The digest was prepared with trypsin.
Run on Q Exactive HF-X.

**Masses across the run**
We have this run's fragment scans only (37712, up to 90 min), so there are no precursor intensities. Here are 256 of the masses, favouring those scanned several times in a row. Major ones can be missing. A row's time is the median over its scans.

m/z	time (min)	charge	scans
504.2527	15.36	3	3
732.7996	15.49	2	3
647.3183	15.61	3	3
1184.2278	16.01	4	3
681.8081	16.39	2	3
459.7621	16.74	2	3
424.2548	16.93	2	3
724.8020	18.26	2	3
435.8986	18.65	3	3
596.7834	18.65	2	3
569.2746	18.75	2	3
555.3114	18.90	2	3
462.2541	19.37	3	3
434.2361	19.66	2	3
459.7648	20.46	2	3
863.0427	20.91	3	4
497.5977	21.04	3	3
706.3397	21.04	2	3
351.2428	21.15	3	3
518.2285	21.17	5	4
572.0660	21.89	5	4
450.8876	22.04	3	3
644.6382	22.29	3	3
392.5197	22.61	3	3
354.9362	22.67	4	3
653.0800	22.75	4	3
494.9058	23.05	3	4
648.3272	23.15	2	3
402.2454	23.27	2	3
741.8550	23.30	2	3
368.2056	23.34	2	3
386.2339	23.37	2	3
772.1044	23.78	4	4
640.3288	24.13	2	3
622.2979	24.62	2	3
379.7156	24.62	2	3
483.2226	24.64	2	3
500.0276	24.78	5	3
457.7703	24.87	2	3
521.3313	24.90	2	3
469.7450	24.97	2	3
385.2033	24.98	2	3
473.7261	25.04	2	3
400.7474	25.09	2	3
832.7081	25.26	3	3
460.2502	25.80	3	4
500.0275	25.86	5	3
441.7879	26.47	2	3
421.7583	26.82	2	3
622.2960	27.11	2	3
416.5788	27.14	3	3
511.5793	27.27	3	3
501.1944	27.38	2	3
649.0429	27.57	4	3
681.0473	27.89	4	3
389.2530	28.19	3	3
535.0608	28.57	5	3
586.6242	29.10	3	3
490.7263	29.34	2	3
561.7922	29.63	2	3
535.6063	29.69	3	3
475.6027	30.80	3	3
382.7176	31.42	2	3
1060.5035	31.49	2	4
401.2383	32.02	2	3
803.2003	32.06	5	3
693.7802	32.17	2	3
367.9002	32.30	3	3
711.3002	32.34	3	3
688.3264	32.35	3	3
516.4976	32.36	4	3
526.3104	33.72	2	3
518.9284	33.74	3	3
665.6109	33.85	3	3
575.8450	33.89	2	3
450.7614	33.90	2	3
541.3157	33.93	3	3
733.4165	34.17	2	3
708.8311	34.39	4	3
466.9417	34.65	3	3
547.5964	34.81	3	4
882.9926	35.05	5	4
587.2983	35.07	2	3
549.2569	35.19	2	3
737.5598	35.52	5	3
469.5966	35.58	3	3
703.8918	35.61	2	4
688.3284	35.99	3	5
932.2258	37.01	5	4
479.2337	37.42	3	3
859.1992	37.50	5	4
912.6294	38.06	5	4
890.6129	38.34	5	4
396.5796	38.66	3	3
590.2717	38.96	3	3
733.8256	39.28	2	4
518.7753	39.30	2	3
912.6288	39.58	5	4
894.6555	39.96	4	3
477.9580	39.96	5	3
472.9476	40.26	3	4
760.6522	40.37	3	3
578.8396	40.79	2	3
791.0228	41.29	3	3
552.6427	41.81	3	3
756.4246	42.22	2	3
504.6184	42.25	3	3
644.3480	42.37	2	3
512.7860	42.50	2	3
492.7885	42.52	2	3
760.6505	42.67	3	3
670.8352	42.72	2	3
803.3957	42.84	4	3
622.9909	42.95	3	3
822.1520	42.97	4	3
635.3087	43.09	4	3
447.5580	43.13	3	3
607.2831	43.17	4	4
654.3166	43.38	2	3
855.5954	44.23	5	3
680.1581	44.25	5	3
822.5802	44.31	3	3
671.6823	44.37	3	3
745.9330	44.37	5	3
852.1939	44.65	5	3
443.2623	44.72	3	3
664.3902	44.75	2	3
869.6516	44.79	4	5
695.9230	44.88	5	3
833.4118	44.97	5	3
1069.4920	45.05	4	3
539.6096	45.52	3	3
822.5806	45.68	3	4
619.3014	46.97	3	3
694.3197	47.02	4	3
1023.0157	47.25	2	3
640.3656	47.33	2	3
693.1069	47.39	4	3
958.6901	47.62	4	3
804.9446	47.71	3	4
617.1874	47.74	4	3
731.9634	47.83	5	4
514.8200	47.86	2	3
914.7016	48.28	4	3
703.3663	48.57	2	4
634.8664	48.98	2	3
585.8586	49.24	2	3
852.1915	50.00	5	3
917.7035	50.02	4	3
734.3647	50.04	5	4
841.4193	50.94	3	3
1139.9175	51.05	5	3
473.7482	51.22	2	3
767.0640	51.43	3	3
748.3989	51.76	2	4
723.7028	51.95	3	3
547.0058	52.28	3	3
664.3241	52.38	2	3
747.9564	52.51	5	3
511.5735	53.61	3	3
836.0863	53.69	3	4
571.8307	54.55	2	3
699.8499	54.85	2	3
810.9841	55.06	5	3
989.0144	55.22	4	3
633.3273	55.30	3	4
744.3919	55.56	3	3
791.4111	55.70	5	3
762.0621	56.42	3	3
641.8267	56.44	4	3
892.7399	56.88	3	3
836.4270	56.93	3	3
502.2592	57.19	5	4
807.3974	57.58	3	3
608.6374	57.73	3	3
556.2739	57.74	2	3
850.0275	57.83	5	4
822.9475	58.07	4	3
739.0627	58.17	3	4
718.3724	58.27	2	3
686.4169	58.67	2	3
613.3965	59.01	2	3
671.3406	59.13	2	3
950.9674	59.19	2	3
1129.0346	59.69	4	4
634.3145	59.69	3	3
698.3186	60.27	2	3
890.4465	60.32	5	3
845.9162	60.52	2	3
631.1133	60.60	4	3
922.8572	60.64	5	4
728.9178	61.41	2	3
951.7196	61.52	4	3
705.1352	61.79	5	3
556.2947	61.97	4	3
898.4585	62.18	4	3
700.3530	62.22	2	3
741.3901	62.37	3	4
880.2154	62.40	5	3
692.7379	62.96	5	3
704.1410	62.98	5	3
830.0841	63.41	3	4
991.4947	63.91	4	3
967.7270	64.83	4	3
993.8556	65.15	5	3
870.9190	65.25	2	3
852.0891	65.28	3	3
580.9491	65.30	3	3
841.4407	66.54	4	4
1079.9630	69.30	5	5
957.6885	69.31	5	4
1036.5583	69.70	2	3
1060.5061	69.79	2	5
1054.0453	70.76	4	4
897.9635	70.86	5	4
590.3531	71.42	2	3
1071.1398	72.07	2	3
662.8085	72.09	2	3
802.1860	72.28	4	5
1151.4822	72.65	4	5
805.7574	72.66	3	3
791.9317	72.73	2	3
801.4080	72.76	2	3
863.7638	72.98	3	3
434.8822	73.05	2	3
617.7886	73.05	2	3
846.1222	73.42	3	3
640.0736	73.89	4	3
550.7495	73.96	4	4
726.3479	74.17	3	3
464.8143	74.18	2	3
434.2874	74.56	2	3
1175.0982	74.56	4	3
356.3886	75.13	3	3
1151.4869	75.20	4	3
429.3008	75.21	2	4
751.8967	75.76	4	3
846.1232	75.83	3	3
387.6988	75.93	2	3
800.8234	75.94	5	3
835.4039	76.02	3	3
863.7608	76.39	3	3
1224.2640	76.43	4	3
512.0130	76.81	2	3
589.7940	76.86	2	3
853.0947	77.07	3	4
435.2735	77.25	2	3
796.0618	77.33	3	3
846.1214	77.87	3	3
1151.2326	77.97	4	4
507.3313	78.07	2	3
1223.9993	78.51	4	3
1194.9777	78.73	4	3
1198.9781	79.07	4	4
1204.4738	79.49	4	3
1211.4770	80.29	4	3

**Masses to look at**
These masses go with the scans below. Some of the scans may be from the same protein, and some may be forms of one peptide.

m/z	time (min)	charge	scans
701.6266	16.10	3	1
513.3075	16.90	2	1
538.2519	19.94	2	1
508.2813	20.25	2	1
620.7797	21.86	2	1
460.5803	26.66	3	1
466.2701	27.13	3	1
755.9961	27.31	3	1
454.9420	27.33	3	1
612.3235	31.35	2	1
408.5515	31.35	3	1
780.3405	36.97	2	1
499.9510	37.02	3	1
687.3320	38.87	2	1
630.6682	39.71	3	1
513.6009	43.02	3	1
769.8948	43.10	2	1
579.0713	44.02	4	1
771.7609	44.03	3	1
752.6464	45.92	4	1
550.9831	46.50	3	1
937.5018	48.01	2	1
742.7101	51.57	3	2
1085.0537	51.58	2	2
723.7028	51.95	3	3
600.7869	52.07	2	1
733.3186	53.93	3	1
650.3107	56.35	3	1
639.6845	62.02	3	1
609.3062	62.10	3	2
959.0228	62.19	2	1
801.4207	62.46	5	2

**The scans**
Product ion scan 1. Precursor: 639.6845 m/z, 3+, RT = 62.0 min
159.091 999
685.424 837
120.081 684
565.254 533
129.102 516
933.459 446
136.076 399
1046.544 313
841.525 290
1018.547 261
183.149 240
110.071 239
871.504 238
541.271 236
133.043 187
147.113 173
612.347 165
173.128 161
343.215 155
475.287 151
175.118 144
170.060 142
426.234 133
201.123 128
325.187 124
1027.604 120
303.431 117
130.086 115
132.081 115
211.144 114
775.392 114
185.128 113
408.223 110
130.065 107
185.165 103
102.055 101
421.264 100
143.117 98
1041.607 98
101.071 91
Explained peaks: immonium F at 120.081, y1-H2O at 129.102, y1-NH3 at 130.086, immonium C(cam) at 133.043, y1 at 147.113, immonium W at 159.091, internal PL-CO at 183.149, internal PL at 211.144, internal PIN at 325.187, y6 2+ at 343.215, internal PINT at 426.234, y4 at 475.287, b4 at 565.254, y6 at 685.424, b6 at 775.392, y7 at 871.504, b8 at 933.459, a9 at 1018.547, y9 at 1041.607, b9 at 1046.544
Top hit: RFTC[Carbamidomethyl]PLTGLWPINTLK (almost certain)

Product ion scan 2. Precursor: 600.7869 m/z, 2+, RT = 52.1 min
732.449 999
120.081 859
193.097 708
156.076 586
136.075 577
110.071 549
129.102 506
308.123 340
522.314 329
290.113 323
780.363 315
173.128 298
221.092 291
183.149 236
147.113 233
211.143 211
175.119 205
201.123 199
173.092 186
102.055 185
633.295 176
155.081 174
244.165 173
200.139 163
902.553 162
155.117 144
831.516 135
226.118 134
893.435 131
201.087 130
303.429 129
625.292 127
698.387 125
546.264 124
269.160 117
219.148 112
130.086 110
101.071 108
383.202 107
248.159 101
Explained peaks: immonium H at 110.071, immonium F at 120.081, immonium Y at 136.075, y1 at 156.076, internal SL-CO at 173.128, a2 at 193.097, internal SL at 201.123, b2 at 221.092, y2 at 269.160, b3-H2O at 290.113, b3 at 308.123, y3 at 383.202, y4 at 546.264, y5 at 633.295, y6 at 780.363
Top hit: GYSLFSYNIH (almost certain)

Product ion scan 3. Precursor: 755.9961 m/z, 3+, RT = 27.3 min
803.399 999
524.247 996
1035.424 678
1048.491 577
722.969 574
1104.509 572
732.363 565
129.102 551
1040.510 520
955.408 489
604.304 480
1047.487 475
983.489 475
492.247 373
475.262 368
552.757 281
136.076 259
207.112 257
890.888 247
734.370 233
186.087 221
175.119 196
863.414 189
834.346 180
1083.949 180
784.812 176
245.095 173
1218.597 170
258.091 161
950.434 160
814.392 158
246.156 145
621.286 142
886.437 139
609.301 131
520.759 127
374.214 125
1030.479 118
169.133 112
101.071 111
Explained peaks: a2 at 169.133, y1 at 175.119, y2 at 246.156, b8 2+ at 492.247, y18 3+ at 722.969, y13 2+ at 784.812, y14 2+ at 834.346, y15 2+ at 890.888, y16 2+ at 955.408, b8 at 983.489, y17 2+ at 1035.424, y18 2+ at 1083.949
Top hit: VPC[Carbamidomethyl]ELVREPGC[Carbamidomethyl]GC[Carbamidomethyl]C[Carbamidomethyl]SVC[Carbamidomethyl]AR (almost certain)
Likely also present: AYKEELEGQLGPM[Oxidation]AQETQAR (3+, m/z 755.70): y3 at 374.214, y4 at 475.262, y5 at 604.304, b5 at 621.286, y6 at 732.363, b6 at 734.370, y7 at 803.399, b7 at 863.414, y8 at 950.434, y9 at 1047.487, b9 at 1048.491, y10 at 1104.509, b11 at 1218.597

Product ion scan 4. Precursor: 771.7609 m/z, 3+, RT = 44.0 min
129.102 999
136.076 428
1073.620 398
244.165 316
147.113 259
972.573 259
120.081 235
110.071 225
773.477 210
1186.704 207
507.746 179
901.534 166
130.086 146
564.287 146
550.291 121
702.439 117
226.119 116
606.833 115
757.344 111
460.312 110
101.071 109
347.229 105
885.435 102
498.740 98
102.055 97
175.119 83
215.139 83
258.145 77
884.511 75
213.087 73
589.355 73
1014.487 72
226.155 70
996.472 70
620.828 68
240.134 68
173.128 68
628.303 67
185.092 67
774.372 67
Explained peaks: immonium Q at 101.071, immonium E at 102.055, y1-H2O at 129.102, y1-NH3 at 130.086, y1 at 147.113, internal LT at 215.139, b2-NH3 at 226.119, internal EK-H2O at 240.134, internal EK at 258.145, y3 at 347.229, y4 at 460.312, b9-H2O 2+ at 498.740, b9 2+ at 507.746, b10 2+ at 564.287, y5 at 589.355, b11 2+ at 620.828, b6 at 628.303, y6 at 702.439, b7 at 757.344, y7 at 773.477, y8-NH3 at 884.511, b8 at 885.435, y8 at 901.534, y9 at 972.573, b9-H2O at 996.472, b9 at 1014.487, y10 at 1073.620, y11 at 1186.704
Top hit: KNAQGEEKEILTAQALELSLK (almost certain)

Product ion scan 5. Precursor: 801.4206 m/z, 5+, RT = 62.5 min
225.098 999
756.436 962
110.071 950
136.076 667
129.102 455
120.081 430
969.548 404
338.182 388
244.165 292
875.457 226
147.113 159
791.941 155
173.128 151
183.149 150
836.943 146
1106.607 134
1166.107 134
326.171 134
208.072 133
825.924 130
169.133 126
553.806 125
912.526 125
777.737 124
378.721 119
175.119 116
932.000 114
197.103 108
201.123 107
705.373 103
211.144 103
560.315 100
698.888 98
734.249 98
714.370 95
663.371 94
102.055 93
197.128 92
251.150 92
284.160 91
Explained peaks: immonium H at 110.071, immonium F at 120.081, immonium Y at 136.076, internal VP-CO at 169.133, internal SI-CO at 173.128, y1 at 175.119, a2 at 197.103, internal VP at 197.128, internal SI at 201.123, b2 at 225.098, internal HL at 251.150, internal VPS at 284.160, b3 at 338.182, y7 2+ at 378.721, y11 2+ at 553.806, y5 at 560.315, b19 3+ at 714.370, y7 at 756.436, y21 3+ at 777.737, y15 2+ at 825.924, b15 2+ at 836.943, y16 2+ at 875.457, y9 at 912.526, y17 2+ at 932.000, y10 at 969.548, y11 at 1106.607, y21 2+ at 1166.107
Top hit: SHLTSISVFVDHHLVPSFHLVAFYYHGGVPVANSLR (highly likely)

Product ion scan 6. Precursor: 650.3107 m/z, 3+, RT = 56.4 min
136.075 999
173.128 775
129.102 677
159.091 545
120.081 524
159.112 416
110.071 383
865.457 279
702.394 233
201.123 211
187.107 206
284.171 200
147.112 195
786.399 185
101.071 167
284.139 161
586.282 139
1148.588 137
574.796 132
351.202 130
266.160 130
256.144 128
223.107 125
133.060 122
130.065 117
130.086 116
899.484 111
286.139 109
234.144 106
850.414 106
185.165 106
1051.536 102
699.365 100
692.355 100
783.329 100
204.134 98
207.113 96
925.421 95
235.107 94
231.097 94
Explained peaks: a1 at 101.071, immonium H at 110.071, immonium F at 120.081, y1-H2O at 129.102, y1-NH3 at 130.086, immonium Y at 136.075, y1 at 147.112, immonium W at 159.091, internal SF-CO at 207.113, internal SF at 235.107, internal PW-CO at 256.144, y2-H2O at 266.160, internal PW at 284.139, y2 at 284.171, y9 2+ at 574.796, y6 at 702.394, b7-H2O at 783.329, y7 at 865.457, y8 at 1051.536, y9 at 1148.588
Top hit: QTSYSFSPWYGFTIHK (highly likely)

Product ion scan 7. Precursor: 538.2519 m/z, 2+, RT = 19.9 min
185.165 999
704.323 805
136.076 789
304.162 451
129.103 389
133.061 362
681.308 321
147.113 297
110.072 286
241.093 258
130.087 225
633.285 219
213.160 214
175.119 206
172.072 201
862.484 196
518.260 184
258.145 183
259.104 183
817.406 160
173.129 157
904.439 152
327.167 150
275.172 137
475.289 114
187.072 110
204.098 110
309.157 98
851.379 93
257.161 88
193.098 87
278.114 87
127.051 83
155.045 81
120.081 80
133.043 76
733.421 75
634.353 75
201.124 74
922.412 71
Explained peaks: b2-NH3 at 155.045, b2 at 172.072, y1 at 175.119, b3-H2O at 241.093, b3 at 259.104, y2 at 304.162, y4 at 518.260, y5 at 633.285, y6 at 704.323, y7 at 817.406, y8 at 904.439
Top hit: GNSIADVDER (almost certain)

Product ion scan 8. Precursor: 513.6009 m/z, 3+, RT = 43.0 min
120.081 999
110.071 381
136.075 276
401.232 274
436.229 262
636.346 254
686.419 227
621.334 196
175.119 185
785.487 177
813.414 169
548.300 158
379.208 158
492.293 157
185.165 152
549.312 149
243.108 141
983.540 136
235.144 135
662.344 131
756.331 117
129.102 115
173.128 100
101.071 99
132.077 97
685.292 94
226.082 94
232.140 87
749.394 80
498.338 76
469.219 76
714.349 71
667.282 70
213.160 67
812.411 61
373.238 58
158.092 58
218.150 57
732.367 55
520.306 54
Explained peaks: immonium Q at 101.071, immonium F at 120.081, y1-NH3 at 158.092, y1 at 175.119, y2 at 232.140, internal NQ at 243.108, a3 at 373.238, y3 at 379.208, b3 at 401.232, y4 at 492.293, a4 at 520.306, b4 at 548.300, y5 at 621.334, b5 at 662.344, y6-NH3 at 732.367, y6 at 749.394
Top hit: RMLFNQQELFGR (almost certain)

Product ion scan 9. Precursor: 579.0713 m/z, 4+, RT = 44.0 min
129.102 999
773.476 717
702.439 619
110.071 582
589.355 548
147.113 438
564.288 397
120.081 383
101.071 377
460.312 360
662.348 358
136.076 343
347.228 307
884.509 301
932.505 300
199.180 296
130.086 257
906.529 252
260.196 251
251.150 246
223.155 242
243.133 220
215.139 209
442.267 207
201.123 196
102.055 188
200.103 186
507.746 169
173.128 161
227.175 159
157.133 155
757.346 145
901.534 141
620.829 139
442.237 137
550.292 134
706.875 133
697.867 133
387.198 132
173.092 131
The same neutral mass as scan 4, in a different charge state and at about the same time. Recurring here: scan 4's b11 2+, y1, y3, y4, y5, y6, y7 and y8.
Explained peaks: immonium Q at 101.071, immonium E at 102.055, y1-H2O at 129.102, y1-NH3 at 130.086, y1 at 147.113, internal TA at 173.092, internal LS-CO at 173.128, internal IL-CO at 199.180, internal AQ at 200.103, internal LS at 201.123, internal LT at 215.139, internal IL at 227.175, internal EI at 243.133, y2 at 260.196, y3 at 347.228, b4 at 442.237, y8-H2O 2+ at 442.267, y4 at 460.312, b9 2+ at 507.746, b10 2+ at 564.288, y5 at 589.355, b11 2+ at 620.829, b12-H2O 2+ at 662.348, b13-H2O 2+ at 697.867, y6 at 702.439, b13 2+ at 706.875, b7 at 757.346, y7 at 773.476, y8-NH3 at 884.509, y8 at 901.534
Top hit: KNAQGEEKEILTAQALELSLK (almost certain)

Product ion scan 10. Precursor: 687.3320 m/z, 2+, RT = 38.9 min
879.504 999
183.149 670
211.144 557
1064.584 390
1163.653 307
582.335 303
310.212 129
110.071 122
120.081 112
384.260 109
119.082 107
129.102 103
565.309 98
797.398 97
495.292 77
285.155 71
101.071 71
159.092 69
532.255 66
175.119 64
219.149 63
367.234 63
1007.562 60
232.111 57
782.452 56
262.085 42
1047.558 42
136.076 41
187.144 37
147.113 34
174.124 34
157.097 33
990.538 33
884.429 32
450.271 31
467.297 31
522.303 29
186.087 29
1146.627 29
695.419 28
Explained peaks: immonium Q at 101.071, immonium F at 120.081, y1-H2O at 129.102, y1 at 147.113, immonium W at 159.092, a2 at 219.149, y4 at 532.255, y7 at 797.398, y8 at 884.429
Top hit: FVGWSPPAPQC[Carbamidomethyl]K (highly likely)

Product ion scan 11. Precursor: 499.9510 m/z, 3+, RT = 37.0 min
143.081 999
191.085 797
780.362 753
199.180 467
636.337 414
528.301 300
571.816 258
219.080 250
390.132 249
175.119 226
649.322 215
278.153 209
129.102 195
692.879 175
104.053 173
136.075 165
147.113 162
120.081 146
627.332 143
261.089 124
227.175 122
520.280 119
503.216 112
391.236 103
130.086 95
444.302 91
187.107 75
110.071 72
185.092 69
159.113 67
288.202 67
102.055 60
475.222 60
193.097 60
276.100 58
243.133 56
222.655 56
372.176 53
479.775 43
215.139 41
Explained peaks: immonium E at 102.055, y1 at 175.119, a2 at 199.180, y3 2+ at 222.655, b2 at 227.175, y3 at 444.302, y9 2+ at 479.775, y10 2+ at 528.301, y11 2+ at 571.816, b6 at 627.332, y12 2+ at 636.337, y13 2+ at 692.879
Top hit: LLESPSAALGDIRR (almost certain)
Likely also present: SMMEEIMK (2+, m/z 499.72): y1 at 147.113, b2 at 219.080, y2 at 278.153, y3 at 391.236, y4 at 520.280, y5 at 649.322, y6 at 780.362

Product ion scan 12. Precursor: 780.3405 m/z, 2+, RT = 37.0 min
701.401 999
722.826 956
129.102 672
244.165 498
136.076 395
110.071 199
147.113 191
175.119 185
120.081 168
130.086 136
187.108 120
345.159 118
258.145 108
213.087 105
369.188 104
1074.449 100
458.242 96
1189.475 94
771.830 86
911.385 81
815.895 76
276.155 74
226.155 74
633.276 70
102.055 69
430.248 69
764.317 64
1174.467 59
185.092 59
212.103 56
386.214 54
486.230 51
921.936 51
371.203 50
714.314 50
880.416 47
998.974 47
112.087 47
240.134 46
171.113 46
Explained peaks: immonium R-NH3 at 112.087, immonium F at 120.081, immonium Y at 136.076, y1 at 175.119, a2 at 187.108, internal PN at 212.103, y3-NH3 at 369.188, b3 at 371.203, y3 at 386.214, b4 at 486.230, y5 at 633.276, y11-NH3 2+ at 714.314, y11 2+ at 722.826, y6 at 764.317, precursor-NH3 2+ at 771.830, y7 at 911.385, y8 at 1074.449, b9 at 1174.467, y9 at 1189.475
Top hit: DVRDYFMSC[Carbamidomethyl]PNR (almost certain)

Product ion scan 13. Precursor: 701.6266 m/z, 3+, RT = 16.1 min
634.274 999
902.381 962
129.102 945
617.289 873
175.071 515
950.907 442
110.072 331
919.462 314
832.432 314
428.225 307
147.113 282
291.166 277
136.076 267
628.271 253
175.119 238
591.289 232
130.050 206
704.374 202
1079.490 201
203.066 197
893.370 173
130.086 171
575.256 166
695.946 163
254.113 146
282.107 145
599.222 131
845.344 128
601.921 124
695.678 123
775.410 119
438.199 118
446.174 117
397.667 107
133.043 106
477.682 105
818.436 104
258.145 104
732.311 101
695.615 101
Explained peaks: immonium H at 110.072, y1-H2O at 129.102, y1-NH3 at 130.086, immonium C(cam) at 133.043, immonium Y at 136.076, y1 at 147.113, a2 at 175.071, b2 at 203.066, b3-H2O at 282.107, y3 at 291.166, y4 at 428.225, internal PPQD at 438.199, internal PPQDH at 575.256, y5 at 591.289, y16 3+ at 601.921, y17 3+ at 634.274, precursor-NH3 3+ at 695.946, y6 at 704.374, y13 2+ at 732.311, y7 at 775.410, y8 at 832.432, y15-NH3 2+ at 845.344, y16-H2O 2+ at 893.370, y16 2+ at 902.381, y9 at 919.462, y17 2+ at 950.907, y10 at 1079.490
Top hit: DSPPQDHSC[Carbamidomethyl]C[Carbamidomethyl]SGALYHGSK (almost certain)

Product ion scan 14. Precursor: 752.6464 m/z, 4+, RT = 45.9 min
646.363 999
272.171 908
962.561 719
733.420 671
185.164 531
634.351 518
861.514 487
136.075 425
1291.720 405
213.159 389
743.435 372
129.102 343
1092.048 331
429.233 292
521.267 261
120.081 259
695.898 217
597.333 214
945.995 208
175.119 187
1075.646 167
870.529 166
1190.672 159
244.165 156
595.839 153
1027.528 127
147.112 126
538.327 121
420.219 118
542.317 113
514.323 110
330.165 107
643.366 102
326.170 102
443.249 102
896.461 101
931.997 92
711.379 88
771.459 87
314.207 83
Explained peaks: immonium Y at 136.075, y1 at 175.119, y2 at 272.171, internal PLD at 326.170, y5 at 597.333, y6 at 711.379, b15 2+ at 896.461, b16 2+ at 945.995, b17 2+ at 1027.528, b18 2+ at 1092.048
Top hit: ILQVEREGALHREEMVYELNPLDPR as its M+1 isotope (highly likely)

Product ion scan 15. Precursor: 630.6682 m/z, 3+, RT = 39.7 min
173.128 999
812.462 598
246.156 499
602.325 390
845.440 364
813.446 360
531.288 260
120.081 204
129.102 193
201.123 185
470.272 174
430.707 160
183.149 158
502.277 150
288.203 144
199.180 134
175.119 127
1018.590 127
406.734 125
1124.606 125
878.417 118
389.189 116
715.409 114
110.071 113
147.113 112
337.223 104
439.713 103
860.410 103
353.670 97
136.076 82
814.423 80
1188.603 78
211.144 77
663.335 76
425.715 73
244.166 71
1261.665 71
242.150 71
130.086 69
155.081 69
Explained peaks: immonium H at 110.071, internal PG at 155.081, a2 at 173.128, y1 at 175.119, internal LP-CO at 183.149, b2 at 201.123, internal LP at 211.144, internal LAG at 242.150, y2 at 246.156, y8 2+ at 406.734, internal PGPIH at 502.277, y5 at 531.288, y6 at 602.325, y13 2+ at 663.335, y7 at 715.409, y8 at 812.462, y17-CH4SO 2+ at 813.446, y17 2+ at 845.440, y12-CH4SO at 1124.606, y12 at 1188.603, y13-CH4SO at 1261.665
Top hit: SLPGPIHGM[Oxidation]ATPLAGIDAR (almost certain)

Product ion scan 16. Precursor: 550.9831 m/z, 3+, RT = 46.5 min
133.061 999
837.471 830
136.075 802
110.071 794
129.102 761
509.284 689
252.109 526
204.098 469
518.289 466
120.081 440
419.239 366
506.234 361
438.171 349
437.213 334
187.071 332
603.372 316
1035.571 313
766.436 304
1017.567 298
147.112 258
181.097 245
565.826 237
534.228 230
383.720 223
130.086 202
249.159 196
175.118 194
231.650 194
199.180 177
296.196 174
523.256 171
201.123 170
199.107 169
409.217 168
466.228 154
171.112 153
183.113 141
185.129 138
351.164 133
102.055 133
Explained peaks: immonium H at 110.071, y1 at 133.061, immonium Y at 136.075, internal VA at 171.112, internal PT-H2O at 181.097, internal LS-H2O at 183.113, y2-NH3 at 187.071, internal PT at 199.107, internal LS at 201.123, y2 at 204.098, b6 2+ at 383.720, b7 2+ at 419.239, b9-H2O 2+ at 509.284, b9 2+ at 518.289, b10-H2O 2+ at 565.826, b5 at 603.372, b6 at 766.436, b7 at 837.471, b9-H2O at 1017.567, b9 at 1035.571
Top hit: RHPVLYAPTILSVAN (highly likely)

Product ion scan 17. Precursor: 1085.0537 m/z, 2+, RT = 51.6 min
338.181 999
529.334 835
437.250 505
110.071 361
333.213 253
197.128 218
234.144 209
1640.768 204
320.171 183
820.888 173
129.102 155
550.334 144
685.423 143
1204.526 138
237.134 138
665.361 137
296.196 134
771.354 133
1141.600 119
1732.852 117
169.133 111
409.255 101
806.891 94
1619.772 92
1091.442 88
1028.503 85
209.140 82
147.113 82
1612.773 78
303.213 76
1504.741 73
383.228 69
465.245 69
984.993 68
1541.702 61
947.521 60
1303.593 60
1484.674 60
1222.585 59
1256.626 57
Explained peaks: immonium H at 110.071, y1-H2O at 129.102, y1 at 147.113, internal VP-CO at 169.133, internal VP at 197.128, internal HV-CO at 209.140, y2 at 234.144, internal HV at 237.134, internal VPV at 296.196, b3-H2O at 320.171, y3 at 333.213, b3 at 338.181, internal PVVS at 383.228, a4 at 409.255, b4 at 437.250, internal HVLD at 465.245, y5 at 529.334, b5 at 550.334, b6 at 665.361, y7 at 685.423, b14 2+ at 771.354, b15 2+ at 820.888, y9 at 947.521, y18 2+ at 984.993, b9 at 1028.503, y11 at 1141.600, b11 at 1222.585, y12 at 1256.626, b13 at 1484.674, y14 at 1504.741, b14 at 1541.702, a15 at 1612.773, y15 at 1619.772, b15 at 1640.768, y16 at 1732.852
Top hit: SLHVLDTFDGHFDGVPVVSK (almost certain)

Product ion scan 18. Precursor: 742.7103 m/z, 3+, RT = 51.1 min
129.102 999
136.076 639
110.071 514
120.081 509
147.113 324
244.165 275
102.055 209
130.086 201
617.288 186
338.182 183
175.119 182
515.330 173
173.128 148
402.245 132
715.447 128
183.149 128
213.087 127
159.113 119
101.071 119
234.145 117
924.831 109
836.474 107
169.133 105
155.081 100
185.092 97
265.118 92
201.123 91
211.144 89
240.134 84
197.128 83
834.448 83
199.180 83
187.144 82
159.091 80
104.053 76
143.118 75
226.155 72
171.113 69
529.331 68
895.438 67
Explained peaks: immonium H at 110.071, immonium F at 120.081, y1-H2O at 129.102, y1-NH3 at 130.086, y1 at 147.113, a2 at 173.128, b2 at 201.123, y2 at 234.145, b3 at 338.182, y5 at 529.331, y16 2+ at 895.438
Top hit: SLHVLDTFDGH[Carbamidomethyl]FDGVPVVSK (less likely)

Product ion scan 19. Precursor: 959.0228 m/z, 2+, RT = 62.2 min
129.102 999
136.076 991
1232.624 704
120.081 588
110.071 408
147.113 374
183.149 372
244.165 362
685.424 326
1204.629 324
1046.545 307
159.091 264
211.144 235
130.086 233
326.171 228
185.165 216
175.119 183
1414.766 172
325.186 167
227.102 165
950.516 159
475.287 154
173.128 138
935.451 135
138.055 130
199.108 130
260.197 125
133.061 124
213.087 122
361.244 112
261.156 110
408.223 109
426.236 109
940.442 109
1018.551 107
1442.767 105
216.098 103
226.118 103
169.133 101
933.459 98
The same neutral mass as scan 1, in a different charge state and at about the same time. The peaks in common include scan 1's b8, b9, y1, y4 and y6.
Explained peaks: immonium F at 120.081, y1-H2O at 129.102, y1-NH3 at 130.086, y1 at 147.113, immonium W at 159.091, y2 at 260.197, internal PIN at 325.186, y3 at 361.244, internal PINT at 426.236, y4 at 475.287, y6 at 685.424, b8 at 933.459, precursor-NH3 2+ at 950.516, a9 at 1018.551, b9 at 1046.545, a10 at 1204.629, b10 at 1232.624, a12 at 1414.766, b12 at 1442.767
Top hit: RFTC[Carbamidomethyl]PLTGLWPINTLK (highly likely)

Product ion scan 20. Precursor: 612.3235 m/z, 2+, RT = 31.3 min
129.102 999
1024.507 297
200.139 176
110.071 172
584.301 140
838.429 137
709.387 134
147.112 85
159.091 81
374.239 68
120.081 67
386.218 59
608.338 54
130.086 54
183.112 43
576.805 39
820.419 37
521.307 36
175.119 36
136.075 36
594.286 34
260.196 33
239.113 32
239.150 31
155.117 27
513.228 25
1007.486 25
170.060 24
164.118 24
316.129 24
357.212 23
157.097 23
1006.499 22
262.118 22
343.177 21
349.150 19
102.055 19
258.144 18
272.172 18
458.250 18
Explained peaks: immonium E at 102.055, immonium F at 120.081, y1-H2O at 129.102, y1-NH3 at 130.086, y1 at 147.112, immonium W at 159.091, b2-NH3 at 183.112, b2 at 200.139, y2 at 260.196, internal FN at 262.118, internal WE at 316.129, internal SFN at 349.150, y3-NH3 at 357.212, y3 at 374.239, b3 at 386.218, y4 at 521.307, y9 2+ at 576.805, y5 at 608.338, y6 at 709.387, y7-H2O at 820.419, y7 at 838.429, y8-H2O at 1006.499, y8-NH3 at 1007.486, y8 at 1024.507
Top hit: AKWETSFNLK (almost certain)

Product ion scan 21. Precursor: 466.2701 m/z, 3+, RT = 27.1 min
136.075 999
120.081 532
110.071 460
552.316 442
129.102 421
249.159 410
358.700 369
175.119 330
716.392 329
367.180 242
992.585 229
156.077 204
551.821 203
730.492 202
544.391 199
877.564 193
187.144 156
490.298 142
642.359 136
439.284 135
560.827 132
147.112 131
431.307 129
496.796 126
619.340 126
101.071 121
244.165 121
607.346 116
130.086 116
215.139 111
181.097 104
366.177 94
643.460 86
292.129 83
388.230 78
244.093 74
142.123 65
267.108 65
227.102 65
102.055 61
Explained peaks: immonium Q at 101.071, immonium F at 120.081, immonium Y at 136.075, y1 at 175.119, internal QD at 244.093, a2 at 249.159, internal YQ at 292.129, y3 at 431.307, y7 2+ at 439.284, y8 2+ at 496.796, y4 at 544.391, y9-H2O 2+ at 551.821, y9-NH3 2+ at 552.316, y9 2+ at 560.827, y10 2+ at 642.359, y5 at 643.460, y6 at 730.492, y7 at 877.564, y8 at 992.585
Top hit: LYQDFSVLKKR (almost certain)

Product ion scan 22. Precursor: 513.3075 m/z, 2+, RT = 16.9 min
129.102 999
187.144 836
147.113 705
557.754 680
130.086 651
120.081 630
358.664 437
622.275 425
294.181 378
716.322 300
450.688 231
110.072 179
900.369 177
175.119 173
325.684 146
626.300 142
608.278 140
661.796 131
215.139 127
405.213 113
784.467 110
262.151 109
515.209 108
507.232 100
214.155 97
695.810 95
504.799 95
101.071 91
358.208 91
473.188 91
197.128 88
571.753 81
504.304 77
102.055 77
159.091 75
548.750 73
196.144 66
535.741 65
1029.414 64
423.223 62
Explained peaks: a1 at 101.071, y1-H2O at 129.102, y1-NH3 at 130.086, y1 at 147.113, a2 at 214.155, y3 at 358.208, precursor-H2O 2+ at 504.304, precursor-NH3 2+ at 504.799, y7 at 784.467
Top hit: QLALKNPNK (highly likely)

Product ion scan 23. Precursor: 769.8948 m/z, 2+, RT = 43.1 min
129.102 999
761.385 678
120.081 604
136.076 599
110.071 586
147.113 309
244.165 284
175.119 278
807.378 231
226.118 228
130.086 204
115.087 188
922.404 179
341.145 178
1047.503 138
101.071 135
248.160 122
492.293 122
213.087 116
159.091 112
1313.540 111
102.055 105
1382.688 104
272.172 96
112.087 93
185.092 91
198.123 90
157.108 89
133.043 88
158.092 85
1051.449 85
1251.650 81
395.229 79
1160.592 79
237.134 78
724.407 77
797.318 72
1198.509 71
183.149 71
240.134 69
Explained peaks: immonium Q at 101.071, immonium E at 102.055, immonium R-NH3 at 112.087, immonium F at 120.081, y1-H2O at 157.108, y1-NH3 at 158.092, y1 at 175.119, y4 at 492.293, precursor-NH3 2+ at 761.385, b8 at 1047.503, b9 at 1160.592, y10 at 1251.650, y11 at 1382.688
Top hit: RMLFNQQELFGR (highly likely)

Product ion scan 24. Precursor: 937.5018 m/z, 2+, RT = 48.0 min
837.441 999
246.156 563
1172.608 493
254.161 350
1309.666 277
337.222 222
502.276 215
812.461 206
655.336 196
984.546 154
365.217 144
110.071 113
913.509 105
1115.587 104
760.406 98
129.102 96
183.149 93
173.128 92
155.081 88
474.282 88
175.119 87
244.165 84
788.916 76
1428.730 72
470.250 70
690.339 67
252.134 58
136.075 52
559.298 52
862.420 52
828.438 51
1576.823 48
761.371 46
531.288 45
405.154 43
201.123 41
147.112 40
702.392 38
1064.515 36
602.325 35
Relative to scan 15, the neutral mass is about 15.99 Da lighter. Recurring here: scan 15's b2, y1, y2, y5, y6 and y8. Shifted by that mass, divided by the ion's charge: that scan's y12 to 1172.608, y13 2+ to 655.336, y17 2+ to 837.441.
Explained peaks: immonium H at 110.071, internal PG at 155.081, a2 at 173.128, y1 at 175.119, b2 at 201.123, y2 at 246.156, internal PGP at 252.134, internal LPGP at 365.217, internal PGPIH at 502.276, y5 at 531.288, internal PGPIHG at 559.298, y6 at 602.325, y13 2+ at 655.336, b7 at 702.392, y15 2+ at 760.406, y16 2+ at 788.916, y8 at 812.461, y17-H2O 2+ at 828.438, y17 2+ at 837.441, y9 at 913.509, y10 at 984.546, y11 at 1115.587, y12 at 1172.608, y13 at 1309.666, y16 at 1576.823
Top hit: SLPGPIHGMATPLAGIDAR (almost certain)

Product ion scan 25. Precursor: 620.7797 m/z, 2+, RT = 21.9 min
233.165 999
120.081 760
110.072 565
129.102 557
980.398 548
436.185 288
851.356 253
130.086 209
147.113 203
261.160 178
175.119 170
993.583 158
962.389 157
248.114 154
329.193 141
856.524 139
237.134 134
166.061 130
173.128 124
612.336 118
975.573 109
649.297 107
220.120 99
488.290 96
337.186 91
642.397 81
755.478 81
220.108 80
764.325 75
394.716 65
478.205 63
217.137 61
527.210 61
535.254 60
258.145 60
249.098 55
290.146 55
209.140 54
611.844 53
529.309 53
Explained peaks: immonium F at 120.081, y1-H2O at 129.102, y1-NH3 at 130.086, y1 at 147.113, a2 at 233.165, y2-H2O at 258.145, b2 at 261.160, y3 at 436.185, y4 at 535.254, y5 at 649.297, y6 at 764.325, y7 at 851.356, y8-H2O at 962.389, y8 at 980.398
Top hit: FIESDNVC[Carbamidomethyl]EK (almost certain)

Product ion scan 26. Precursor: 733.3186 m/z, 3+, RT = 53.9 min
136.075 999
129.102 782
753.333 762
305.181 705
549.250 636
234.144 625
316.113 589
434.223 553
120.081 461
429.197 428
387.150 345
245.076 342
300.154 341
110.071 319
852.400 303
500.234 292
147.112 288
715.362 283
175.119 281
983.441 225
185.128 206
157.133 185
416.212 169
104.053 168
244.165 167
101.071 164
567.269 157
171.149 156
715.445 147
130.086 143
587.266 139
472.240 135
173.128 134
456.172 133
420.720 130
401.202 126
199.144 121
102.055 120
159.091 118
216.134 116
Explained peaks: immonium Q at 101.071, immonium E at 102.055, immonium M at 104.053, immonium F at 120.081, immonium Y at 136.075, a2 at 171.149, y1 at 175.119, b2 at 199.144, y4 at 567.269, y6 at 753.333, y7 at 852.400, y8 at 983.441
Top hit: VVYTC[Carbamidomethyl]DEGYQMVGEMNFR (highly likely)

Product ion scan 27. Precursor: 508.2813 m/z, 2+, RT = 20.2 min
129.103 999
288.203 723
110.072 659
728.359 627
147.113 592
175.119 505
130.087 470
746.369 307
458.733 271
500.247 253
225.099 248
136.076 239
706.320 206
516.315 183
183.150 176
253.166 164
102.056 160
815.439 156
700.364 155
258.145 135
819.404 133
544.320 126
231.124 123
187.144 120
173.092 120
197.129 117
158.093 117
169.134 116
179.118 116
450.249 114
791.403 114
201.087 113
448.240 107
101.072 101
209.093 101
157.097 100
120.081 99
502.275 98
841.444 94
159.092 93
Explained peaks: immonium E at 102.056, y1-NH3 at 158.093, y1 at 175.119, b2-NH3 at 253.166, y2 at 288.203, b4 at 500.247, y4 at 516.315, a6 at 700.364, b6 at 728.359, y6 at 746.369, b7 at 841.444
Top hit: LRDDVELR (almost certain)

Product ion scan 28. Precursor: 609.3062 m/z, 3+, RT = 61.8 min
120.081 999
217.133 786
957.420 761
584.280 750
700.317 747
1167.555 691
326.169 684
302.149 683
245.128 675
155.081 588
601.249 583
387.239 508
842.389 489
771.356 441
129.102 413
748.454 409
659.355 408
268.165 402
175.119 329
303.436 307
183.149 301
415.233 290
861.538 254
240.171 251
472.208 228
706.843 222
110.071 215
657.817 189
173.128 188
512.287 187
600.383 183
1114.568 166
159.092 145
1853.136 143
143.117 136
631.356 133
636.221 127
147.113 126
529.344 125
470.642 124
Explained peaks: immonium H at 110.071, immonium F at 120.081, internal PG at 155.081, y1 at 175.119, a2 at 217.133, b2 at 245.128, internal PGI at 268.165, b3 at 302.149, internal PLD at 326.169, a4 at 387.239, b4 at 415.233, y3 at 472.208, b5 at 512.287, y10 2+ at 584.280, y4 at 601.249, a6 at 631.356, y11 2+ at 657.817, b6 at 659.355, y5 at 700.317, y6 at 771.356, y7 at 842.389, y8 at 957.420, y10 at 1167.555
Top hit: FPGIPFPLDAAVEC[Carbamidomethyl]HR (almost certain)

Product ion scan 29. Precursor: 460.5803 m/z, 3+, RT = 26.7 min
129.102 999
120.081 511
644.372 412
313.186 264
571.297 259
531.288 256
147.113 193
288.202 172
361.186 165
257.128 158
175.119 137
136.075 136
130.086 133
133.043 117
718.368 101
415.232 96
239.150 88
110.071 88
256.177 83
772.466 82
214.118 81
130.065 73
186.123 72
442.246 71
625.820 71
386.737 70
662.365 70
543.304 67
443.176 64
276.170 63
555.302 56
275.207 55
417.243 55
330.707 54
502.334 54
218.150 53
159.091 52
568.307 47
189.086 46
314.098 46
Explained peaks: b2-NH3 2+ at 120.081, y1-H2O at 129.102, y1-NH3 at 130.086, immonium C(cam) at 133.043, y1 at 147.113, immonium W at 159.091, b2-NH3 at 239.150, b2 at 256.177, y2 at 275.207, y4 at 502.334, a4 at 543.304, b4 at 571.297, y5 at 662.365, b5 at 718.368
Top hit: VRWEFC[Carbamidomethyl]NLKK (almost certain)
Likely also present: KDTDFKLNELR (3+, m/z 460.25): y1 at 175.119, y2 at 288.202, y3 at 417.243, y4 at 531.288, y5 at 644.372, y6 at 772.466

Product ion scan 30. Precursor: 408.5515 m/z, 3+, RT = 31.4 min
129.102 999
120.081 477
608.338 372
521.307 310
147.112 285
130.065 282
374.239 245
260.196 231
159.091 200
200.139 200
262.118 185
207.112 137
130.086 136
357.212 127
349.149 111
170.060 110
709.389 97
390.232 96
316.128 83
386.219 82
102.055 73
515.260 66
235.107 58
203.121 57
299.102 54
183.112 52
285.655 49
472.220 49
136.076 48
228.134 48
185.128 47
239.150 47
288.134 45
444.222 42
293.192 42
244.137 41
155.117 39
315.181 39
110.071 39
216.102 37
The same neutral mass as scan 20, at another charge and at about the same time. Shared peaks include that scan's b2, b3, y1, y2, y3, y4, y5 and y6.
Explained peaks: immonium E at 102.055, immonium F at 120.081, y1-H2O at 129.102, y1-NH3 at 130.086, y1 at 147.112, immonium W at 159.091, b2-NH3 at 183.112, b2 at 200.139, internal SF-CO at 207.112, internal NL at 228.134, internal SF at 235.107, y2 at 260.196, internal FN at 262.118, internal WE-CO at 288.134, internal KW at 315.181, internal WE at 316.128, internal SFN at 349.149, y3-NH3 at 357.212, y3 at 374.239, b3 at 386.219, internal KWE at 444.222, b4 at 515.260, y4 at 521.307, y5 at 608.338, y6 at 709.389
Top hit: AKWETSFNLK (almost certain)

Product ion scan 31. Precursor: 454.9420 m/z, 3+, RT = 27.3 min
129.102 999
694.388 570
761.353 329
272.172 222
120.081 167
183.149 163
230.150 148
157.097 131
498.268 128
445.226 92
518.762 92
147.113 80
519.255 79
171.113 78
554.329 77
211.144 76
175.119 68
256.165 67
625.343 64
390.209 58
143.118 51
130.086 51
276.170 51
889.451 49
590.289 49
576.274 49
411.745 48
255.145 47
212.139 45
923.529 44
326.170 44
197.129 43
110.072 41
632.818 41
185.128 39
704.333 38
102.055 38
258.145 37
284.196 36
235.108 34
Explained peaks: immonium E at 102.055, a2 at 129.102, internal VA-CO at 143.118, b2 at 157.097, internal VA at 171.113, y1 at 175.119, internal AL at 185.128, internal PV at 197.129, internal TK-H2O at 212.139, internal TK at 230.150, y2-NH3 at 255.145, b3 at 256.165, y2 at 272.172, internal VAL at 284.196, internal VPE at 326.170, y7 2+ at 411.745, y4 at 498.268, y10 2+ at 554.329, y6 at 694.388, y8 at 923.529
Top hit: GVVALTKPVPEPR (almost certain)

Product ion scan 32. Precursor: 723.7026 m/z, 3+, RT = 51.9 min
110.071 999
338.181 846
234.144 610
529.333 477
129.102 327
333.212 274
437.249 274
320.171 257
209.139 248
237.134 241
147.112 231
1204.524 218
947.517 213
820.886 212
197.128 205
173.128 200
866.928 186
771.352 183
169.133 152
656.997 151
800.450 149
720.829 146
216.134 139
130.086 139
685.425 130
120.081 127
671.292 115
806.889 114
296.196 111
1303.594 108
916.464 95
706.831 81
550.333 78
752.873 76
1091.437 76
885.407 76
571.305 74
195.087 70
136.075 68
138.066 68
Same neutral mass as scan 17, at another charge and at about the same time. Recurring here: scan 17's b14 2+, b15 2+, y1, y2, y3, y5, y7 and y9.
Explained peaks: immonium H at 110.071, immonium F at 120.081, y1-H2O at 129.102, y1-NH3 at 130.086, y1 at 147.112, internal VP-CO at 169.133, a2 at 173.128, internal GH at 195.087, internal VP at 197.128, internal HV-CO at 209.139, y2-H2O at 216.134, y2 at 234.144, internal HV at 237.134, internal VPV at 296.196, b3-H2O at 320.171, y3 at 333.212, b3 at 338.181, b4 at 437.249, y5 at 529.333, b5 at 550.333, y11 2+ at 571.305, y18 3+ at 656.997, y7 at 685.425, y14 2+ at 752.873, b14 2+ at 771.352, y8 at 800.450, b15 2+ at 820.886, y16 2+ at 866.928, y17 2+ at 916.464, y9 at 947.517
Top hit: SLHVLDTFDGHFDGVPVVSK (almost certain)

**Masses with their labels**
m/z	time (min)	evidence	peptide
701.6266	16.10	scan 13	DSPPQDHSC[Carbamidomethyl]C[Carbamidomethyl]SGALYHGSK
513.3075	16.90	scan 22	QLALKNPNK
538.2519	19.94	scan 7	GNSIADVDER
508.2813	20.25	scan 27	LRDDVELR
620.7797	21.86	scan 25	FIESDNVC[Carbamidomethyl]EK
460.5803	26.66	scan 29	VRWEFC[Carbamidomethyl]NLKK
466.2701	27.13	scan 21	LYQDFSVLKKR
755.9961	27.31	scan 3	VPC[Carbamidomethyl]ELVREPGC[Carbamidomethyl]GC[Carbamidomethyl]C[Carbamidomethyl]SVC[Carbamidomethyl]AR
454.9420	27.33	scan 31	GVVALTKPVPEPR
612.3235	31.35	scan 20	AKWETSFNLK
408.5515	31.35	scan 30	AKWETSFNLK
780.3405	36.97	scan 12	DVRDYFMSC[Carbamidomethyl]PNR
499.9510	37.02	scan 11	LLESPSAALGDIRR
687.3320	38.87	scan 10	FVGWSPPAPQC[Carbamidomethyl]K
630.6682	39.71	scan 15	SLPGPIHGM[Oxidation]ATPLAGIDAR
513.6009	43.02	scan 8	RMLFNQQELFGR
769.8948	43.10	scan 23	RMLFNQQELFGR
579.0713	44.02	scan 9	KNAQGEEKEILTAQALELSLK
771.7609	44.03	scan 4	KNAQGEEKEILTAQALELSLK
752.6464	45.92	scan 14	ILQVEREGALHREEMVYELNPLDPR as its M+1 isotope
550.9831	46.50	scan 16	RHPVLYAPTILSVAN
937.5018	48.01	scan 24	SLPGPIHGMATPLAGIDAR
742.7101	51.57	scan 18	SLHVLDTFDGH[Carbamidomethyl]FDGVPVVSK (only a guess)
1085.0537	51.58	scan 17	SLHVLDTFDGHFDGVPVVSK
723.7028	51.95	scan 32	SLHVLDTFDGHFDGVPVVSK
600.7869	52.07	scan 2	GYSLFSYNIH
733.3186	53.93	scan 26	VVYTC[Carbamidomethyl]DEGYQMVGEMNFR
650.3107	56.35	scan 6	QTSYSFSPWYGFTIHK
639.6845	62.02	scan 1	RFTC[Carbamidomethyl]PLTGLWPINTLK
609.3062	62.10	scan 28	FPGIPFPLDAAVEC[Carbamidomethyl]HR
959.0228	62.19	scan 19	RFTC[Carbamidomethyl]PLTGLWPINTLK
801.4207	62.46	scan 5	SHLTSISVFVDHHLVPSFHLVAFYYHGGVPVANSLR